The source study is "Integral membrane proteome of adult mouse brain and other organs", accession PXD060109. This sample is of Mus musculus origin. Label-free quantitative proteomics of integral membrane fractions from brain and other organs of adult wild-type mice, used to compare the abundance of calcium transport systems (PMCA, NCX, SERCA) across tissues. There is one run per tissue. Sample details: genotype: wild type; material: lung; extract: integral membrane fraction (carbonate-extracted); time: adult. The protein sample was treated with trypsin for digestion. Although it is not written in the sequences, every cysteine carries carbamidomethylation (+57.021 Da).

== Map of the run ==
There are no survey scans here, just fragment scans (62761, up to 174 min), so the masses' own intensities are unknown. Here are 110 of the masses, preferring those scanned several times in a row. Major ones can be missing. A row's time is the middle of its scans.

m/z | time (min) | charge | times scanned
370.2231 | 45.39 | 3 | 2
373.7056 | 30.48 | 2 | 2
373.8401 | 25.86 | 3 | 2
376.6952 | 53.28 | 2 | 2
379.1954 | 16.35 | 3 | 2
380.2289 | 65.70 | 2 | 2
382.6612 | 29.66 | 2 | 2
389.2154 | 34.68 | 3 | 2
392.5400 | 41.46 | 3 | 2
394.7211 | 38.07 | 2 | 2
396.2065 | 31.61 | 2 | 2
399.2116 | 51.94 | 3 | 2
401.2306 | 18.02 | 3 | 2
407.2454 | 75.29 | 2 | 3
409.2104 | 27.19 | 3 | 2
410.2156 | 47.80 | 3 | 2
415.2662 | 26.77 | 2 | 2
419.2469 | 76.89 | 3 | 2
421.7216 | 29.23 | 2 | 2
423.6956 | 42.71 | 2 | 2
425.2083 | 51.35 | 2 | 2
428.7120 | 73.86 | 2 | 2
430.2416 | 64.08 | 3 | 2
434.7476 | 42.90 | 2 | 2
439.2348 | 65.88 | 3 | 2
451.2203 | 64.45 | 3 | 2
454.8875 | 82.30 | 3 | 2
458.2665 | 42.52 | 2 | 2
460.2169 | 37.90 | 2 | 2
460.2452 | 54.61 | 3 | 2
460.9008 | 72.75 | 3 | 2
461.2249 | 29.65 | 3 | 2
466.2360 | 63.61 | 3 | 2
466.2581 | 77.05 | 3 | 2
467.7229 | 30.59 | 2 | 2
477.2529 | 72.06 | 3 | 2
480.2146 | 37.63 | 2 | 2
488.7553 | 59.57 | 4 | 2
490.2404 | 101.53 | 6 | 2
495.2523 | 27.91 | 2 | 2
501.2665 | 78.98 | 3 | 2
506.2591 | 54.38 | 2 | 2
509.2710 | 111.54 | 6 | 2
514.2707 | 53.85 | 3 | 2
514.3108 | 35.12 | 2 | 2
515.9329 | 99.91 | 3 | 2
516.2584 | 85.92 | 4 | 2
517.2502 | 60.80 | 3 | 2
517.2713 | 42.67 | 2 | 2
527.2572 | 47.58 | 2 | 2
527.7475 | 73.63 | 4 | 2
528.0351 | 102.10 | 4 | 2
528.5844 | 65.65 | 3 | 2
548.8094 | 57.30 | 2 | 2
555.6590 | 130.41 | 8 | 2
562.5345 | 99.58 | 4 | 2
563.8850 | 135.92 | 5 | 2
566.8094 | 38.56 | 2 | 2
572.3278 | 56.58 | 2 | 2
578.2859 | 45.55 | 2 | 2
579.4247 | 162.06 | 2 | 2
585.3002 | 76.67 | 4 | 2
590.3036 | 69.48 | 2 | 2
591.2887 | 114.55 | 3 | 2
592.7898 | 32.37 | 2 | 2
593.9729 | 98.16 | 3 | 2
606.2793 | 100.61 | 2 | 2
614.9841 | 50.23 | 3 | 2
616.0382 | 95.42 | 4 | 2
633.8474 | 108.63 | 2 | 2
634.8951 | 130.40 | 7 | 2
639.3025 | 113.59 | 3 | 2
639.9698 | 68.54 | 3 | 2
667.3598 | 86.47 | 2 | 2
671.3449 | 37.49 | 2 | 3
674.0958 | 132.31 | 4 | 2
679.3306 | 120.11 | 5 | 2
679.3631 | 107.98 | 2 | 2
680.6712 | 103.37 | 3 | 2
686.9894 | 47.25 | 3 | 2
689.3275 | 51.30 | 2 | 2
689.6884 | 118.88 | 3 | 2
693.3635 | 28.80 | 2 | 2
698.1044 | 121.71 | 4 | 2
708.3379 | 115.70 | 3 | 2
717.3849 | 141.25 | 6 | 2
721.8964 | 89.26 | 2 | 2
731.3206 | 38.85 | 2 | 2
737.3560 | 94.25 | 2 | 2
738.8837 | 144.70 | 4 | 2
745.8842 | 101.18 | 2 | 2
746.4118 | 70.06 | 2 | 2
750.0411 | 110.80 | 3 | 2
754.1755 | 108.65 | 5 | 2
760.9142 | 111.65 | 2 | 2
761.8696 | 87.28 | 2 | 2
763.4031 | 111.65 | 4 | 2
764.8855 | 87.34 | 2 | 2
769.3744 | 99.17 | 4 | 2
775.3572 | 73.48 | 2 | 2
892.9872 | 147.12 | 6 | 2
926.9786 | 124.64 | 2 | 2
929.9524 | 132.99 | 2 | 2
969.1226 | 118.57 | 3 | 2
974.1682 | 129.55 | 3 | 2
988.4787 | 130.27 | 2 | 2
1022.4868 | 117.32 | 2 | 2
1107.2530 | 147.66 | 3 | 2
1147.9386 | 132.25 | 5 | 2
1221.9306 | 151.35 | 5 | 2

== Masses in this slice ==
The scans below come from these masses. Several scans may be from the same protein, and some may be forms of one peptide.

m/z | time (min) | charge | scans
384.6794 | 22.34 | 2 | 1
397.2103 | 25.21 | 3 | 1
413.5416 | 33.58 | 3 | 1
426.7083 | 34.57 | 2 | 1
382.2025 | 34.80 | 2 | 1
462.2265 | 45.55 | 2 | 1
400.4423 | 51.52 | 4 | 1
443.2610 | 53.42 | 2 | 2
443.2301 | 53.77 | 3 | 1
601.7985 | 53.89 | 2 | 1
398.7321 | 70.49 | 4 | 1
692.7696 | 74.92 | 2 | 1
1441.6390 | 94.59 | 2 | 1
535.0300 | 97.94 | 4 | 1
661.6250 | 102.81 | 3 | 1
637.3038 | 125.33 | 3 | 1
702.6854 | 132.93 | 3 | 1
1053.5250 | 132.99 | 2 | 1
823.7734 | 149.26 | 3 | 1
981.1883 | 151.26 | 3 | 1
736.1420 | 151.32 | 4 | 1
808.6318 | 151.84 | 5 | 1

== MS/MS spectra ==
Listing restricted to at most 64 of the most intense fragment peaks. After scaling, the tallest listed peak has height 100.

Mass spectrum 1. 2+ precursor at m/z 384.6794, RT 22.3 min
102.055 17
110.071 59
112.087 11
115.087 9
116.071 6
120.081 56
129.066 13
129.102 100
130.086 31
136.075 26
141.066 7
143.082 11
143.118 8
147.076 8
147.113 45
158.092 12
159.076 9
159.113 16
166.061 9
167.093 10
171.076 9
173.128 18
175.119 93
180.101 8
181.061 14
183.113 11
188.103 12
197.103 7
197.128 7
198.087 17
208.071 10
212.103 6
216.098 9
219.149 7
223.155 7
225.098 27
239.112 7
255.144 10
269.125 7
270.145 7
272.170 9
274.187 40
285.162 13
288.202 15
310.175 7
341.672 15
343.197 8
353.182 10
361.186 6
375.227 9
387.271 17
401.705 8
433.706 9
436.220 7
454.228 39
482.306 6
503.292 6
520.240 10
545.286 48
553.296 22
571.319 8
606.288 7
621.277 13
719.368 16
Leading candidate: unassigned

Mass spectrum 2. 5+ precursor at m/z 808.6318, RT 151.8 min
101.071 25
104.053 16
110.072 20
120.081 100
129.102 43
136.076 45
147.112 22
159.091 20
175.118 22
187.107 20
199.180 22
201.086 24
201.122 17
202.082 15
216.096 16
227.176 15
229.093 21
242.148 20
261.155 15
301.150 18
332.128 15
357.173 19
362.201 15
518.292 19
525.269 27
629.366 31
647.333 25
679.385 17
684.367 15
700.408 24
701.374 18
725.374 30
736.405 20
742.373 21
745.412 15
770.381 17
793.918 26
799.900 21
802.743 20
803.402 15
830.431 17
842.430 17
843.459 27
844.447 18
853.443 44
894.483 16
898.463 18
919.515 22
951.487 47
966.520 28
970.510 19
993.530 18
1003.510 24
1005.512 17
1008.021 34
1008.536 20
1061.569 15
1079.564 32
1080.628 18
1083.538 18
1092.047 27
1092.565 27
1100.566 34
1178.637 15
Leading candidate: NSVSSLLSQLNNLLDQLGQLDTVDLNKLNEIEGSLNK
Confidence: high
Source protein: Laminin subunit gamma-1 (Lamc1, P02468)
Explained peaks:
147.112 y1
261.155 y2
518.292 y5
647.333 y6
1003.510 y9
736.405 y13++
793.918 y14++
843.459 y15++
951.487 y17++
1008.021 y18++
1100.566 y20++
202.082 b2
301.150 b3
701.374 b7
129.102 y1-H2O
1092.047 y20-NH3++
898.463 b9-H2O
357.173 int LDQ
101.071 Q immonium

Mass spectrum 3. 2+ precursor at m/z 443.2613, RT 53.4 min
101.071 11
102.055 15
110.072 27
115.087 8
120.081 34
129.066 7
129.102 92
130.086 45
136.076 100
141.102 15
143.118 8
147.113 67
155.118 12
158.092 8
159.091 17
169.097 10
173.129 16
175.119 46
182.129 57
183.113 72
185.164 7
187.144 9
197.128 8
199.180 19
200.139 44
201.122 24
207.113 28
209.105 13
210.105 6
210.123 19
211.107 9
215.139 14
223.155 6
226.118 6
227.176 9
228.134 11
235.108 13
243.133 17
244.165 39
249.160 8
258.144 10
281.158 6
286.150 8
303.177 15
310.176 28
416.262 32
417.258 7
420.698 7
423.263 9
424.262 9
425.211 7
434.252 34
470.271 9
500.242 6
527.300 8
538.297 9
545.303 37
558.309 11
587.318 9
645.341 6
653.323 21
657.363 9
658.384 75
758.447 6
Leading candidate: QVLEIQR
Confidence: very high
Source protein: Lipase maturation factor 1 (Lmf1, Q3U3R4) (or a close relative)
Explained peaks:
175.119 y1
303.177 y2
416.262 y3
545.303 y4
658.384 y5
228.134 b2
158.092 y1-NH3
286.150 y2-NH3
210.123 b2-H2O
211.107 b2-NH3
101.071 a1
200.139 a2
434.252 prec-H2O++
102.055 E immonium

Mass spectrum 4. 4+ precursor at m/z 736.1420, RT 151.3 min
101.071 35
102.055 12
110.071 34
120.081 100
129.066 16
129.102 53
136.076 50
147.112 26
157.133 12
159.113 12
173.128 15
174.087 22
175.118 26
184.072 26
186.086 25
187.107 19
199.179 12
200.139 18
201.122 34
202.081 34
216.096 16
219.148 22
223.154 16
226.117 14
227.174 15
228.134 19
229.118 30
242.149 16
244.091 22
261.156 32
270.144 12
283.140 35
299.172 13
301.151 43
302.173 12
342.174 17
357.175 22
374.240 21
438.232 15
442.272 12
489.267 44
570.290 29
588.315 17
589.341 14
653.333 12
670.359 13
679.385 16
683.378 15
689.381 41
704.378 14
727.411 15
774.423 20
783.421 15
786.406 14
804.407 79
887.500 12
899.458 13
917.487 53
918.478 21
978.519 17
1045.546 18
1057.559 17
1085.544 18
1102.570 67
Compared with scan 2, the neutral mass is about 1097.58 Da lighter. Shared peaks include scan 2's b2, b3, y1 and y2.
Leading candidate: NSVSSLLSQLNNLLDQLGQLDTVDLNK
Confidence: high
Source protein: Laminin subunit gamma-1 (Lamc1, P02468)
Explained peaks:
147.112 y1
261.156 y2
374.240 y3
489.267 y4
689.381 y6
804.407 y7
917.487 y8
1045.546 y9
1102.570 y10
786.406 y14++
202.081 b2
301.151 b3
129.102 y1-H2O
1085.544 y10-NH3
184.072 b2-H2O
283.140 b3-H2O
570.290 b6-H2O
683.378 b7-H2O
899.458 b9-NH3
174.087 a2
299.172 int QLG
342.174 int LNN
357.175 int LDQ
101.071 Q immonium

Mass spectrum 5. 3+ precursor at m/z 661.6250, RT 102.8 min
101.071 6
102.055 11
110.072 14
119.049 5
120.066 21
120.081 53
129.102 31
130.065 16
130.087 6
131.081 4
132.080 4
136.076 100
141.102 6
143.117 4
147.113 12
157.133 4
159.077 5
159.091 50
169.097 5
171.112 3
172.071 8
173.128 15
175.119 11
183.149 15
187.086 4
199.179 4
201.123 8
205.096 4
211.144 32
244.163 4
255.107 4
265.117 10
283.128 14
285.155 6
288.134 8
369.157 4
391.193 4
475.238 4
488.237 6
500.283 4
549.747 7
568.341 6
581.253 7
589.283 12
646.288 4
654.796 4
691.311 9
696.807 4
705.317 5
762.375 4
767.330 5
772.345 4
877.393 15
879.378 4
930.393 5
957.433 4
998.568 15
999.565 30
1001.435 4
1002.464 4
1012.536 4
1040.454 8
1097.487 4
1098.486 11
Leading candidate: unassigned

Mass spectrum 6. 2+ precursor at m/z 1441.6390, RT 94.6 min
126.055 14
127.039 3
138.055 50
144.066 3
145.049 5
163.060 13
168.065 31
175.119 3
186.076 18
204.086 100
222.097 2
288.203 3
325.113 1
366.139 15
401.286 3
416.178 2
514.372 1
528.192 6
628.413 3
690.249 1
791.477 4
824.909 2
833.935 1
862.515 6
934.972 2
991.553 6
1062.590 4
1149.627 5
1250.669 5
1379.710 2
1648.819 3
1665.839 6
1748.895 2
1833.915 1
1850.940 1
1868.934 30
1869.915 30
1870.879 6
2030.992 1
Leading candidate: TAN(+1216.42)ETSAEAYNLLLR
Confidence: high
Source protein: Laminin subunit gamma-1 (Lamc1, P02468)
Explained peaks:
175.119 y1
288.203 y2
401.286 y3
514.372 y4
628.413 y5
791.477 y6
862.515 y7
991.553 y8
1062.590 y9
1149.627 y10
1250.669 y11
1379.710 y12
416.178 b4
138.055 HexNAc fragment
144.066 HexNAc fragment
168.065 HexNAc-2H2O
186.076 HexNAc-H2O
204.086 HexNAc
366.139 HexHexNAc
528.192 Hex2HexNAc
934.972 Y1++
1665.839 Y0
1868.934 Y1

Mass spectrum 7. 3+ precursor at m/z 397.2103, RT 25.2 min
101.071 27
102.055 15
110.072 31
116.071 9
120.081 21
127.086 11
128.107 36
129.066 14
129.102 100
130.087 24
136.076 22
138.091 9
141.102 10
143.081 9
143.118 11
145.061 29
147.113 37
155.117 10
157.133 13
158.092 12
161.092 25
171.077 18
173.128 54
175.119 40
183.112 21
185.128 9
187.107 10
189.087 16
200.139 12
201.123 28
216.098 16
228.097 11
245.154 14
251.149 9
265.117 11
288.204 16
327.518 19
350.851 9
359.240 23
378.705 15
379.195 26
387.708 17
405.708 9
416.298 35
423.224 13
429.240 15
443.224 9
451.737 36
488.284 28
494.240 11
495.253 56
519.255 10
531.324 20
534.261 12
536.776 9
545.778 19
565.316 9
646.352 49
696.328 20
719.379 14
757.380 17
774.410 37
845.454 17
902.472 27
Leading candidate: VTSGAQDDLRK
Confidence: very high
Source protein: Mitochondrial inner membrane m-AAA protease component paraplegin (Spg7, Q3ULF4)
Explained peaks:
147.113 y1
416.298 y3
531.324 y4
646.352 y5
774.410 y6
387.708 y6++
845.454 y7
423.224 y7++
902.472 y8
451.737 y8++
495.253 y9++
545.778 y10++
201.123 b2
129.102 y1-H2O
130.087 y1-NH3
200.139 y3-NH3++
757.380 y6-NH3
378.705 y6-H2O++
379.195 y6-NH3++
443.224 y8-NH3++
536.776 y10-H2O++
183.112 b2-H2O
173.128 a2
129.066 int GA
145.061 int SG
161.092 int TS-CO
171.077 int TS-H2O
189.087 int TS
216.098 int SGA
101.071 Q immonium

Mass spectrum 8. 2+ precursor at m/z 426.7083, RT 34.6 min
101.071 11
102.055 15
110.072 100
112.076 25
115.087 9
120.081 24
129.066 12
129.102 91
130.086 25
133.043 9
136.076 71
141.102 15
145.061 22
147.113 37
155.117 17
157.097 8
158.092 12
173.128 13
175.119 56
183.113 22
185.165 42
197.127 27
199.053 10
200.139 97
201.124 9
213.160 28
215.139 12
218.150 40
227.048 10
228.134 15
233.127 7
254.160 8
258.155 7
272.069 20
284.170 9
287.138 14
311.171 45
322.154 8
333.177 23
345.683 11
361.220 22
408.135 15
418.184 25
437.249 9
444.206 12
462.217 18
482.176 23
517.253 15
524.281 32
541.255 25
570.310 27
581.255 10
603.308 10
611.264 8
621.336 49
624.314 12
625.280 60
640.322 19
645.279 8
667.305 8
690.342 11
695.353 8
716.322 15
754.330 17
Leading candidate: NIYEDAK
Confidence: very high
Source protein: Neutrophilic granule protein (Ngp, O08692)
Explained peaks:
147.113 y1
218.150 y2
333.177 y3
462.217 y4
625.280 y5
228.134 b2
129.102 y1-H2O
130.086 y1-NH3
201.124 y2-NH3
444.206 y4-H2O
200.139 a2
102.055 E immonium
136.076 Y immonium

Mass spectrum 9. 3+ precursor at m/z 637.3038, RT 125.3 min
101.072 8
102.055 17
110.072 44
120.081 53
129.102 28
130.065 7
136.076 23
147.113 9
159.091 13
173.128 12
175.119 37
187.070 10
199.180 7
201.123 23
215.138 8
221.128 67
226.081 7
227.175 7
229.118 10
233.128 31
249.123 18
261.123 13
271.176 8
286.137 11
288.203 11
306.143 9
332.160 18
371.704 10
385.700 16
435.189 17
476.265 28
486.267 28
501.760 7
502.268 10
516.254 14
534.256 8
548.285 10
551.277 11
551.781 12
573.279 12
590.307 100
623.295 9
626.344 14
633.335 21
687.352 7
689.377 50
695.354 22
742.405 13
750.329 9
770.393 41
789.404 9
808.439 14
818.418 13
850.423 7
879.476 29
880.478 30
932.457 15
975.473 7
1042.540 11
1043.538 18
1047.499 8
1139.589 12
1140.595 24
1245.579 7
Leading candidate: TFGEVTDLDNEVNGMLR
Confidence: very high
Source protein: Laminin subunit gamma-1 (Lamc1, P02468)
Explained peaks:
175.119 y1
288.203 y2
476.265 y4
590.307 y5
689.377 y6
818.418 y7
932.457 y8
249.123 b2
306.143 b3
435.189 b4
534.256 b5
750.329 b7
271.176 y2-NH3
573.279 y5-NH3
221.128 a2
173.128 int VT-CO
187.070 int GE
201.123 int VT
229.118 int EV
102.055 E immonium
120.081 F immonium
Probable second peptide in the scan: TRLDFHPYAIFLMER, 3+, precursor 637.00. Ions: b4 486.267, y4 548.285, b5 633.335, y5 695.354, b6 770.393, y6 808.439, y7 879.476, y8 1042.540, y9 1139.589

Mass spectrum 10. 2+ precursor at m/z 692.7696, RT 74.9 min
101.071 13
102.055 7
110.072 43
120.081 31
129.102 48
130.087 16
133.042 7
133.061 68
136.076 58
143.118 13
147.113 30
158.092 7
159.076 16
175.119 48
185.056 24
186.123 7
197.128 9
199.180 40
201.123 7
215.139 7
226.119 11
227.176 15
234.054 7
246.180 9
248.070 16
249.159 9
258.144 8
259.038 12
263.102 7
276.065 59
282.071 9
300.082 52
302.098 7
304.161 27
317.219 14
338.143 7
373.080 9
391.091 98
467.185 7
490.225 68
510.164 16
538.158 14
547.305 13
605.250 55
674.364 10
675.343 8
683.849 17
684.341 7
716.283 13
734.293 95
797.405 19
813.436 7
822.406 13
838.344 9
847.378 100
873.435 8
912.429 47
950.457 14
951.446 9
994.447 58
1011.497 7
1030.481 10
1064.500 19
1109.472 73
Leading candidate: DCDFLEDGEER
Confidence: very high
Source protein: Neutrophilic granule protein (Ngp, O08692)
Explained peaks:
175.119 y1
304.161 y2
490.225 y4
605.250 y5
734.293 y6
847.378 y7
994.447 y8
1109.472 y9
276.065 b2
391.091 b3
538.158 b4
158.092 y1-NH3
716.283 y6-H2O
373.080 b3-H2O
248.070 a2
510.164 a4
263.102 int DF
302.098 int EDG
102.055 E immonium
120.081 F immonium
133.042 C(cam) immonium

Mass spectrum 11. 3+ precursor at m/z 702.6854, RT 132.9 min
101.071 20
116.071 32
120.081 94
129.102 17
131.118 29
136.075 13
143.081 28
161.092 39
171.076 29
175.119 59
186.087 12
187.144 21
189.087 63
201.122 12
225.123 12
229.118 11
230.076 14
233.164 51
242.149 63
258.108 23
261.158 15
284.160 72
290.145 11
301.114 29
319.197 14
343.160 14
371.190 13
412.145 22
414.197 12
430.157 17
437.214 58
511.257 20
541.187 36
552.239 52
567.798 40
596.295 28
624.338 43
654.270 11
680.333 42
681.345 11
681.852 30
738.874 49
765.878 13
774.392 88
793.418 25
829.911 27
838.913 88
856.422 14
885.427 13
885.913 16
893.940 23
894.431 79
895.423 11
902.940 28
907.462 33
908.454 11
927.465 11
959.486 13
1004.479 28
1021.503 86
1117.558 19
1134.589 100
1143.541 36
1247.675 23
Leading candidate: STLQEANDILNNLKDFDR
Confidence: very high
Source protein: Laminin subunit gamma-1 (Lamc1, P02468)
Explained peaks:
175.119 y1
290.145 y2
437.214 y3
552.239 y4
680.333 y5
793.418 y6
907.462 y7
1021.503 y8
511.257 y8++
1134.589 y9
567.798 y9++
1247.675 y10
624.338 y10++
681.852 y11++
738.874 y12++
774.392 y13++
838.913 y14++
902.940 y15++
959.486 y16++
189.087 b2
1004.479 y8-NH3
1117.558 y9-NH3
765.878 y13-NH3++
829.911 y14-H2O++
893.940 y15-H2O++
894.431 y15-NH3++
171.076 b2-H2O
284.160 b3-H2O
161.092 a2
186.087 int AN
201.122 int DI-CO
229.118 int DI
230.076 int ND
242.149 int LQ
258.108 int QE
301.114 int AND
343.160 int NDI
371.190 int LQE
414.197 int ANDI
430.157 int EAND
101.071 Q immonium
120.081 F immonium

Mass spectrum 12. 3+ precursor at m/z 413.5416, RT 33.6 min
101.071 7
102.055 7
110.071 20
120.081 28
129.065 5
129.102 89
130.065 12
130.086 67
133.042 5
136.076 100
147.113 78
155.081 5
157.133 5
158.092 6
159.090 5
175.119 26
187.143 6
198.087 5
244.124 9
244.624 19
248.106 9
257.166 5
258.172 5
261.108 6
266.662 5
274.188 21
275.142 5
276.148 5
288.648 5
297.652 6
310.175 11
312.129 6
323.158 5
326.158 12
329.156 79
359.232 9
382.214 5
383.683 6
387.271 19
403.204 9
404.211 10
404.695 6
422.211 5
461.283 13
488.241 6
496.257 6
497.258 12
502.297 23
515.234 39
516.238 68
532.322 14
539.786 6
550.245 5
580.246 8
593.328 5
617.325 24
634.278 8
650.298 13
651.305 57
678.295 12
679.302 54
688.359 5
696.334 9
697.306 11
Leading candidate: (+27.99)-HKQEADDIVR
Confidence: very low
Also possible: HK(+27.99)QEADDIVR, very low
Source protein: Laminin subunit gamma-1 (Lamc1, P02468), if the peptide is right
Explained peaks (top candidate):
175.119 y1
274.188 y2
387.271 y3
502.297 y4
617.325 y5
688.359 y6
422.211 b3
158.092 y1-NH3
276.148 b2-H2O
101.071 Q immonium
102.055 E immonium
110.071 H immonium

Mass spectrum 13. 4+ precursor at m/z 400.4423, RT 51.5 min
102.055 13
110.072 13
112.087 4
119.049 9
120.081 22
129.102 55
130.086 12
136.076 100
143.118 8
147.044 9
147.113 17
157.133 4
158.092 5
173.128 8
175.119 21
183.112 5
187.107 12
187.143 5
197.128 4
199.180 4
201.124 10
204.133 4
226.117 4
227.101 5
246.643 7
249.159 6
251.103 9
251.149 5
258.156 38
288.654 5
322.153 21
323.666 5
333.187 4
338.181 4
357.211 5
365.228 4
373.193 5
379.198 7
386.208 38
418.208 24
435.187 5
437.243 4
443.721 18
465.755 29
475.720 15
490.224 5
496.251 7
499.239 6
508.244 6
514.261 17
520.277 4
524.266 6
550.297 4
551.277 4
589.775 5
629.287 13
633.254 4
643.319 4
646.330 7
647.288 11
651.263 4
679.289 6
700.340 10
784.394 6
Leading candidate: LKDYEDLREDM(+15.99)R
Confidence: very high
Source protein: Laminin subunit gamma-1 (Lamc1, P02468)
Explained peaks:
175.119 y1
322.153 y2
418.208 y6++
475.720 y7++
679.289 y10++
357.211 b3
520.277 b4
158.092 y1-NH3
258.156 y2-CH4SO
386.208 y6-CH4SO++
443.721 y7-CH4SO++
647.288 y10-CH4SO++
514.261 int EDLR
102.055 E immonium
112.087 R-NH3 immonium
136.076 Y immonium

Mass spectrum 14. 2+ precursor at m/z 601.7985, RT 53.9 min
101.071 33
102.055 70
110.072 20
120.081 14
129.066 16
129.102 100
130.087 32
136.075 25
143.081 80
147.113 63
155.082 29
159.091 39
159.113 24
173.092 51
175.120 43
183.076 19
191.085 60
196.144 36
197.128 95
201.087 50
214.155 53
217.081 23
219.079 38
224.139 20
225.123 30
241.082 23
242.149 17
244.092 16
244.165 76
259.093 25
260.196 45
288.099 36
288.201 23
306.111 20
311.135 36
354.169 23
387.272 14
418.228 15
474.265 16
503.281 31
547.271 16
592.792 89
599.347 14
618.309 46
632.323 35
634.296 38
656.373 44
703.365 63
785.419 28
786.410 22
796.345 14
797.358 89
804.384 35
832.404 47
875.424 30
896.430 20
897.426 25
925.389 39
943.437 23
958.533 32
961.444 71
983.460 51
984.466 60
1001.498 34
Leading candidate: QLEEAENELK
Confidence: very high
Source protein: Laminin subunit gamma-1 (Lamc1, P02468)
Explained peaks:
147.113 y1
260.196 y2
503.281 y4
632.323 y5
703.365 y6
832.404 y7
961.444 y8
242.149 b2
129.102 y1-H2O
130.087 y1-NH3
943.437 y8-H2O
224.139 b2-H2O
225.123 b2-NH3
354.169 b3-NH3
796.345 b7-H2O
925.389 b8-H2O
101.071 a1
214.155 a2
592.792 prec-H2O++
102.055 E immonium
Probable second peptide in the scan: SMSVYCTPTR, 2+, precursor 601.27. Ions: y1 175.120, b2 219.079, b3 306.111, y4 474.265, y5 634.296, y6 797.358, y7 896.430, y8 983.460

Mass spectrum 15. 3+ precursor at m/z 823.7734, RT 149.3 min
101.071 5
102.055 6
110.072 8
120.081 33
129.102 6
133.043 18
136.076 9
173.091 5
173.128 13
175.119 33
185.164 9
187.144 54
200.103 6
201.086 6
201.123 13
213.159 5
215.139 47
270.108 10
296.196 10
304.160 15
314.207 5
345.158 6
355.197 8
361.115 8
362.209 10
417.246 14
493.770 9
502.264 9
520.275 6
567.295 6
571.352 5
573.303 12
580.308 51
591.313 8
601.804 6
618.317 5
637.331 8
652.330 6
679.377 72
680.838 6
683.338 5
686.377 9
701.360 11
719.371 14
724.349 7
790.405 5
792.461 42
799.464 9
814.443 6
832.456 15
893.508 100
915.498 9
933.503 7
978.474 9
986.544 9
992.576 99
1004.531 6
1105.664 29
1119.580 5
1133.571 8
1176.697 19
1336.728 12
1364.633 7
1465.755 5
Leading candidate: TLFSAAQLTAECAIVTLVYLER
Confidence: very high
Source protein: Cyclin-Y (Ccny, Q8BGU5) (or a close relative)
Explained peaks:
175.119 y1
304.160 y2
417.246 y3
580.308 y4
679.377 y5
792.461 y6
893.508 y7
992.576 y8
1105.664 y9
1176.697 y10
1336.728 y11
215.139 b2
362.209 b3
520.275 b5
591.313 b6
719.371 b7
832.456 b8
933.503 b9
1004.531 b10
1119.580 y20-NH3++
502.264 b5-H2O
573.303 b6-H2O
701.360 b7-H2O
814.443 b8-H2O
915.498 b9-H2O
187.144 a2
173.091 int TA
173.128 int VT-CO
185.164 int IV-CO
200.103 int AQ
201.086 int AE
201.123 int VT
213.159 int IV
296.196 int IVT-H2O
314.207 int IVT
345.158 int CAI
361.115 int AEC
101.071 Q immonium
102.055 E immonium
120.081 F immonium
133.043 C(cam) immonium
136.076 Y immonium

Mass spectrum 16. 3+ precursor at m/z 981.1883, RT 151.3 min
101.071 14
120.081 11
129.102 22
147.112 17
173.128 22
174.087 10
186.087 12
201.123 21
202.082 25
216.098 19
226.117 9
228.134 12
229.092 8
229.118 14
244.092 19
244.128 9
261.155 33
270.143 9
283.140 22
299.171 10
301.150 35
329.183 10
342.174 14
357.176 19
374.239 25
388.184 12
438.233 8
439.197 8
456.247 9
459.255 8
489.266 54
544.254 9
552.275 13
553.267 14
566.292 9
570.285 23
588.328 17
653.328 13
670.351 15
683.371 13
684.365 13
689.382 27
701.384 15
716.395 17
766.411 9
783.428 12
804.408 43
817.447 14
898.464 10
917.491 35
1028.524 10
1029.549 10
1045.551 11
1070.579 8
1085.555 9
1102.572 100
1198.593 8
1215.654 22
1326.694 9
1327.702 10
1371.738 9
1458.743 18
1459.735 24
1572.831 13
The same neutral mass as scan 4, at another charge and at about the same time. Recurring here: that scan's y2, y3, y4, y6, y7, y8, y9 and y10.
Leading candidate: NSVSSLLSQLNNLLDQLGQLDTVDLNK
Confidence: very high
Source protein: Laminin subunit gamma-1 (Lamc1, P02468)
Explained peaks:
147.112 y1
261.155 y2
374.239 y3
489.266 y4
588.328 y5
689.382 y6
804.408 y7
917.491 y8
1045.551 y9
1102.572 y10
1215.654 y11
1458.743 y13
202.082 b2
301.150 b3
388.184 b4
701.384 b7
1029.549 b10
129.102 y1-H2O
244.128 y2-NH3
1028.524 y9-NH3
1085.555 y10-NH3
1326.694 y12-NH3
283.140 b3-H2O
570.285 b6-H2O
683.371 b7-H2O
898.464 b9-H2O
174.087 a2
173.128 int SL-CO
186.087 int GQ
201.123 int SL
216.098 int SQ
228.134 int LN
229.092 int NN
229.118 int LD
244.092 int DQ
299.171 int QLG
329.183 int LSQ
342.174 int LNN
357.176 int LDQ
456.247 int NLLD
101.071 Q immonium
1327.702 y12-NH3 isotope
1459.735 y13 isotope

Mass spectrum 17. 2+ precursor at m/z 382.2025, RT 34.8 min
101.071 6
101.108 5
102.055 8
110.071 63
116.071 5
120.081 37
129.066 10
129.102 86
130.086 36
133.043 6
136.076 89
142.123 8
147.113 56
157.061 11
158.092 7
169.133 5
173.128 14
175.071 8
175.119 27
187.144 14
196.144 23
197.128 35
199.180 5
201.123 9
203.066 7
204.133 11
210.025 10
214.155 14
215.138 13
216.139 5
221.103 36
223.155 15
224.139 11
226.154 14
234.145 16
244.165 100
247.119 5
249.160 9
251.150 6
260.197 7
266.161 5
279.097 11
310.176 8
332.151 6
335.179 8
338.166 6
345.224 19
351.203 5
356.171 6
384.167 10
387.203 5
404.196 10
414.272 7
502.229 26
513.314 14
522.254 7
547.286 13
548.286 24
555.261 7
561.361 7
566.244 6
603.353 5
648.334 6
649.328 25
Leading candidate: unidentified

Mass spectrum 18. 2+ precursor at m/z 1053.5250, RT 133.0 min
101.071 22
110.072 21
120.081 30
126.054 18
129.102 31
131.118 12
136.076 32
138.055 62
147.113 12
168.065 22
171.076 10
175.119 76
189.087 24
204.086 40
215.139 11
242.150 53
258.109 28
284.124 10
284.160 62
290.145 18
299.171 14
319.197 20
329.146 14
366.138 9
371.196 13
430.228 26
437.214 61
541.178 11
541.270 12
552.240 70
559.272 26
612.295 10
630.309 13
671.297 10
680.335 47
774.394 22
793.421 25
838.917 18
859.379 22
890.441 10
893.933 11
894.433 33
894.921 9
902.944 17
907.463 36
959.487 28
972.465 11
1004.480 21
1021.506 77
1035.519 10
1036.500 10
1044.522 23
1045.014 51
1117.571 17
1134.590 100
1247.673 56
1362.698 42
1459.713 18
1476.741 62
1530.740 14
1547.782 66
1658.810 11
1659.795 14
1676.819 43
The same neutral mass as scan 11, in a different charge state and at about the same time. Shared peaks include that scan's y7, y8, y9, y10, y13++, y14++, y15++ and y16++.
Leading candidate: STLQEANDILNNLKDFDR
Confidence: very high
Source protein: Laminin subunit gamma-1 (Lamc1, P02468)
Explained peaks:
175.119 y1
290.145 y2
437.214 y3
552.240 y4
680.335 y5
793.421 y6
907.463 y7
1021.506 y8
1134.590 y9
1247.673 y10
1362.698 y11
1476.741 y12
1547.782 y13
774.394 y13++
1676.819 y14
838.917 y14++
902.944 y15++
959.487 y16++
189.087 b2
430.228 b4
559.272 b5
630.309 b6
859.379 b8
972.465 b9
890.441 y7-NH3
1004.480 y8-NH3
1117.571 y9-NH3
1459.713 y12-NH3
1530.740 y13-NH3
1658.810 y14-H2O
1659.795 y14-NH3
893.933 y15-H2O++
894.433 y15-NH3++
171.076 b2-H2O
284.160 b3-H2O
612.295 b6-H2O
1044.522 prec-H2O++
1045.014 prec-NH3++
215.139 int TL
242.150 int LQ
258.109 int QE
329.146 int QEA
101.071 Q immonium
120.081 F immonium

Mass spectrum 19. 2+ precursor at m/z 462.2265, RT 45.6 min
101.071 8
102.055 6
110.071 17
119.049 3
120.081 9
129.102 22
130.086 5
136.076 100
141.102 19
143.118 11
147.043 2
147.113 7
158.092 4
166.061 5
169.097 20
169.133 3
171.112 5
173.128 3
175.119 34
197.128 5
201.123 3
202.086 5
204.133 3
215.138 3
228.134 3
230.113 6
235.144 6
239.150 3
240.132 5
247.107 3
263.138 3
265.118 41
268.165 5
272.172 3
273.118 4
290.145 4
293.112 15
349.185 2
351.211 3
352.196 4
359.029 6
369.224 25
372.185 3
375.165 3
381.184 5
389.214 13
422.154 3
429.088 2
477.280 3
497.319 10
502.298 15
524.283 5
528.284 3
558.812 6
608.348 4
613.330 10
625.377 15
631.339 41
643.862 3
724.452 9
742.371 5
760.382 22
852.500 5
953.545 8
Leading candidate: YEEIVDR
Confidence: very high
Source protein: Neutrophilic granule protein (Ngp, O08692) (or a close relative)
Explained peaks:
175.119 y1
290.145 y2
389.214 y3
502.298 y4
631.339 y5
760.382 y6
293.112 b2
422.154 b3
158.092 y1-NH3
273.118 y2-NH3
372.185 y3-NH3
613.330 y5-H2O
742.371 y6-H2O
265.118 a2
102.055 E immonium
136.076 Y immonium

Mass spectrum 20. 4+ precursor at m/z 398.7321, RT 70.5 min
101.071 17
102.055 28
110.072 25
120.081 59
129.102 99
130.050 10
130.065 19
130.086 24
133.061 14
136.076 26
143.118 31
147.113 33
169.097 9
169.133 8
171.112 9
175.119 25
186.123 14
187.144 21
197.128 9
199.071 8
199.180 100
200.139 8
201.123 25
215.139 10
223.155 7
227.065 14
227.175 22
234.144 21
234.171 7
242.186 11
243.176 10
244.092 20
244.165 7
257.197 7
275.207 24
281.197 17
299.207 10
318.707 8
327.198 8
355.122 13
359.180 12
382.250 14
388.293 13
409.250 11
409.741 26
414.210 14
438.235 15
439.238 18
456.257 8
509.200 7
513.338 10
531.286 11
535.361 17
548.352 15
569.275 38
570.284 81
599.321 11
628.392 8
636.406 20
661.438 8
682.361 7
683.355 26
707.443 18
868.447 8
Leading candidate: GKLTLEDQATFIKK
Confidence: very high
Source protein: Dystroglycan 1 (Dag1, Q62165)
Explained peaks:
147.113 y1
275.207 y2
388.293 y3
535.361 y4
636.406 y5
318.707 y5++
707.443 y6
186.123 b2
299.207 b3
513.338 b5
129.102 y1-H2O
130.086 y1-NH3
257.197 y2-H2O
409.250 y7-H2O++
409.741 y7-NH3++
531.286 y9-H2O++
169.097 b2-NH3
281.197 b3-H2O
868.447 b8-NH3
101.071 Q immonium
102.055 E immonium
120.081 F immonium

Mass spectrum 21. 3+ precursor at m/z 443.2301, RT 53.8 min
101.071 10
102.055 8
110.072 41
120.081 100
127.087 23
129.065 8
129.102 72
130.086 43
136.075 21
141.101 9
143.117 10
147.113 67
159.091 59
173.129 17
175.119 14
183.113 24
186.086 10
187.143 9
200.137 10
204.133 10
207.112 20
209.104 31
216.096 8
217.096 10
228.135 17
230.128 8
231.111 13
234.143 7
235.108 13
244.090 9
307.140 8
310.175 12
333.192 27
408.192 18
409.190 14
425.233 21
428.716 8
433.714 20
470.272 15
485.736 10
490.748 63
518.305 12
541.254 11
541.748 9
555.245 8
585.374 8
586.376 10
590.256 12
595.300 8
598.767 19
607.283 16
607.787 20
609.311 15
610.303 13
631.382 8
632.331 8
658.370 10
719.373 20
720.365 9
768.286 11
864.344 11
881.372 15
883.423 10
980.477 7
Leading candidate: FSLPGGQHATQGK
Confidence: high
Source protein: Lipase maturation factor 1 (Lmf1, Q3U3R4)
Explained peaks:
147.113 y1
204.133 y2
883.423 y9
980.477 y10
490.748 y10++
235.108 b2
129.102 y1-H2O
130.086 y1-NH3
433.714 y9-NH3++
217.096 b2-H2O
207.112 a2
101.071 Q immonium
110.072 H immonium
120.081 F immonium

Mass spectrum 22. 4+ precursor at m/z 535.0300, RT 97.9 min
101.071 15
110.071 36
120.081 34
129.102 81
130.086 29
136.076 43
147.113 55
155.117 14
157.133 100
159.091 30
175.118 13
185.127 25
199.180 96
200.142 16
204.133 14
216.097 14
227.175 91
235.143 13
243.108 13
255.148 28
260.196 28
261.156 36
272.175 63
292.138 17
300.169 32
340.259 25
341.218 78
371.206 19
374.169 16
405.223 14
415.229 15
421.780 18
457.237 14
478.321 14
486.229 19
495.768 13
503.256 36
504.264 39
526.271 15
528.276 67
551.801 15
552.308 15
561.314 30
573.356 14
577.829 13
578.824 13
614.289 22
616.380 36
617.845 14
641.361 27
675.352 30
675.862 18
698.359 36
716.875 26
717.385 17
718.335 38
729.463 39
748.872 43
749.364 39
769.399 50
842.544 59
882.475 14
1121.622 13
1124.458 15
Leading candidate: KQEAAIM(+15.99)DYNRDIAEIIK
Confidence: high
Source protein: Laminin subunit gamma-1 (Lamc1, P02468)
Explained peaks:
147.113 y1
260.196 y2
573.356 y5
617.845 y10++
675.352 y11++
748.872 y12++
457.237 b4
528.276 b5
641.361 b6
129.102 y1-H2O
130.086 y1-NH3
716.875 y12-CH4SO++
120.081 b2-H2O++
101.071 Q immonium
136.076 Y immonium
Probable second peptide in the scan: ILLLFKPPK, 2+, precursor 534.86. Ions: b2 227.175, b3 340.259, y3 341.218, y5 616.380, y6 729.463, y7 842.544

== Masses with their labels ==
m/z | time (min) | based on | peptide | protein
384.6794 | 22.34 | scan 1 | unknown | -
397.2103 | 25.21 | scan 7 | VTSGAQDDLRK | Spg7
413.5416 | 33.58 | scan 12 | (+27.99)-HKQEADDIVR (only a guess) | Lamc1, if the peptide is right
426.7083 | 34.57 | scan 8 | NIYEDAK | Ngp
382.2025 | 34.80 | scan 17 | unknown | -
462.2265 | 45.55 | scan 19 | YEEIVDR | Ngp (or a close relative)
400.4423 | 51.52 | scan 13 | LKDYEDLREDM(+15.99)R | Lamc1
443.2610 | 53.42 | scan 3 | QVLEIQR | Lmf1 (or a close relative)
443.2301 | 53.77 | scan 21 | FSLPGGQHATQGK | Lmf1
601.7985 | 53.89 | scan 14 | QLEEAENELK | Lamc1
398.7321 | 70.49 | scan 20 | GKLTLEDQATFIKK | Dag1
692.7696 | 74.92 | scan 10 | DCDFLEDGEER | Ngp
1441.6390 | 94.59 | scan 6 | TAN(+1216.42)ETSAEAYNLLLR | Lamc1
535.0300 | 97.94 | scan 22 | KQEAAIM(+15.99)DYNRDIAEIIK | Lamc1
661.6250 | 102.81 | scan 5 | unknown | -
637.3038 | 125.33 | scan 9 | TFGEVTDLDNEVNGMLR | Lamc1
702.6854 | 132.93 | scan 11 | STLQEANDILNNLKDFDR | Lamc1
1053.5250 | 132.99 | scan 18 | STLQEANDILNNLKDFDR | Lamc1
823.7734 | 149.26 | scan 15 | TLFSAAQLTAECAIVTLVYLER | Ccny (or a close relative)
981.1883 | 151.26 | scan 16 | NSVSSLLSQLNNLLDQLGQLDTVDLNK | Lamc1
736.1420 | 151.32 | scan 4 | NSVSSLLSQLNNLLDQLGQLDTVDLNK | Lamc1
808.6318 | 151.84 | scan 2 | NSVSSLLSQLNNLLDQLGQLDTVDLNKLNEIEGSLNK | Lamc1

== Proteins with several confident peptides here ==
- Scans 2, 4, 6, 9, 11, 13, 14, 16, 18 and 22: 8 peptides of Laminin subunit gamma-1 (Lamc1, P02468). These scans cover residues 1201-1215, 1302-1313, 1356-1373, 1448-1474, 1506-1542 and 1565-1582 of its 1607 residues. Scan 12 may belong here too.
- Scans 3 and 21: 2 peptides of Lipase maturation factor 1 (Lmf1, Q3U3R4). These scans cover residues 342-348 and 523-535 of its 574 residues. 1 of the peptides could also come from a close relative.
- Scans 8, 10 and 19: 3 peptides of Neutrophilic granule protein (Ngp, O08692). These scans cover residues 27-33, 86-96 and 150-156 of its 167 residues. 1 of the peptides could also come from a close relative.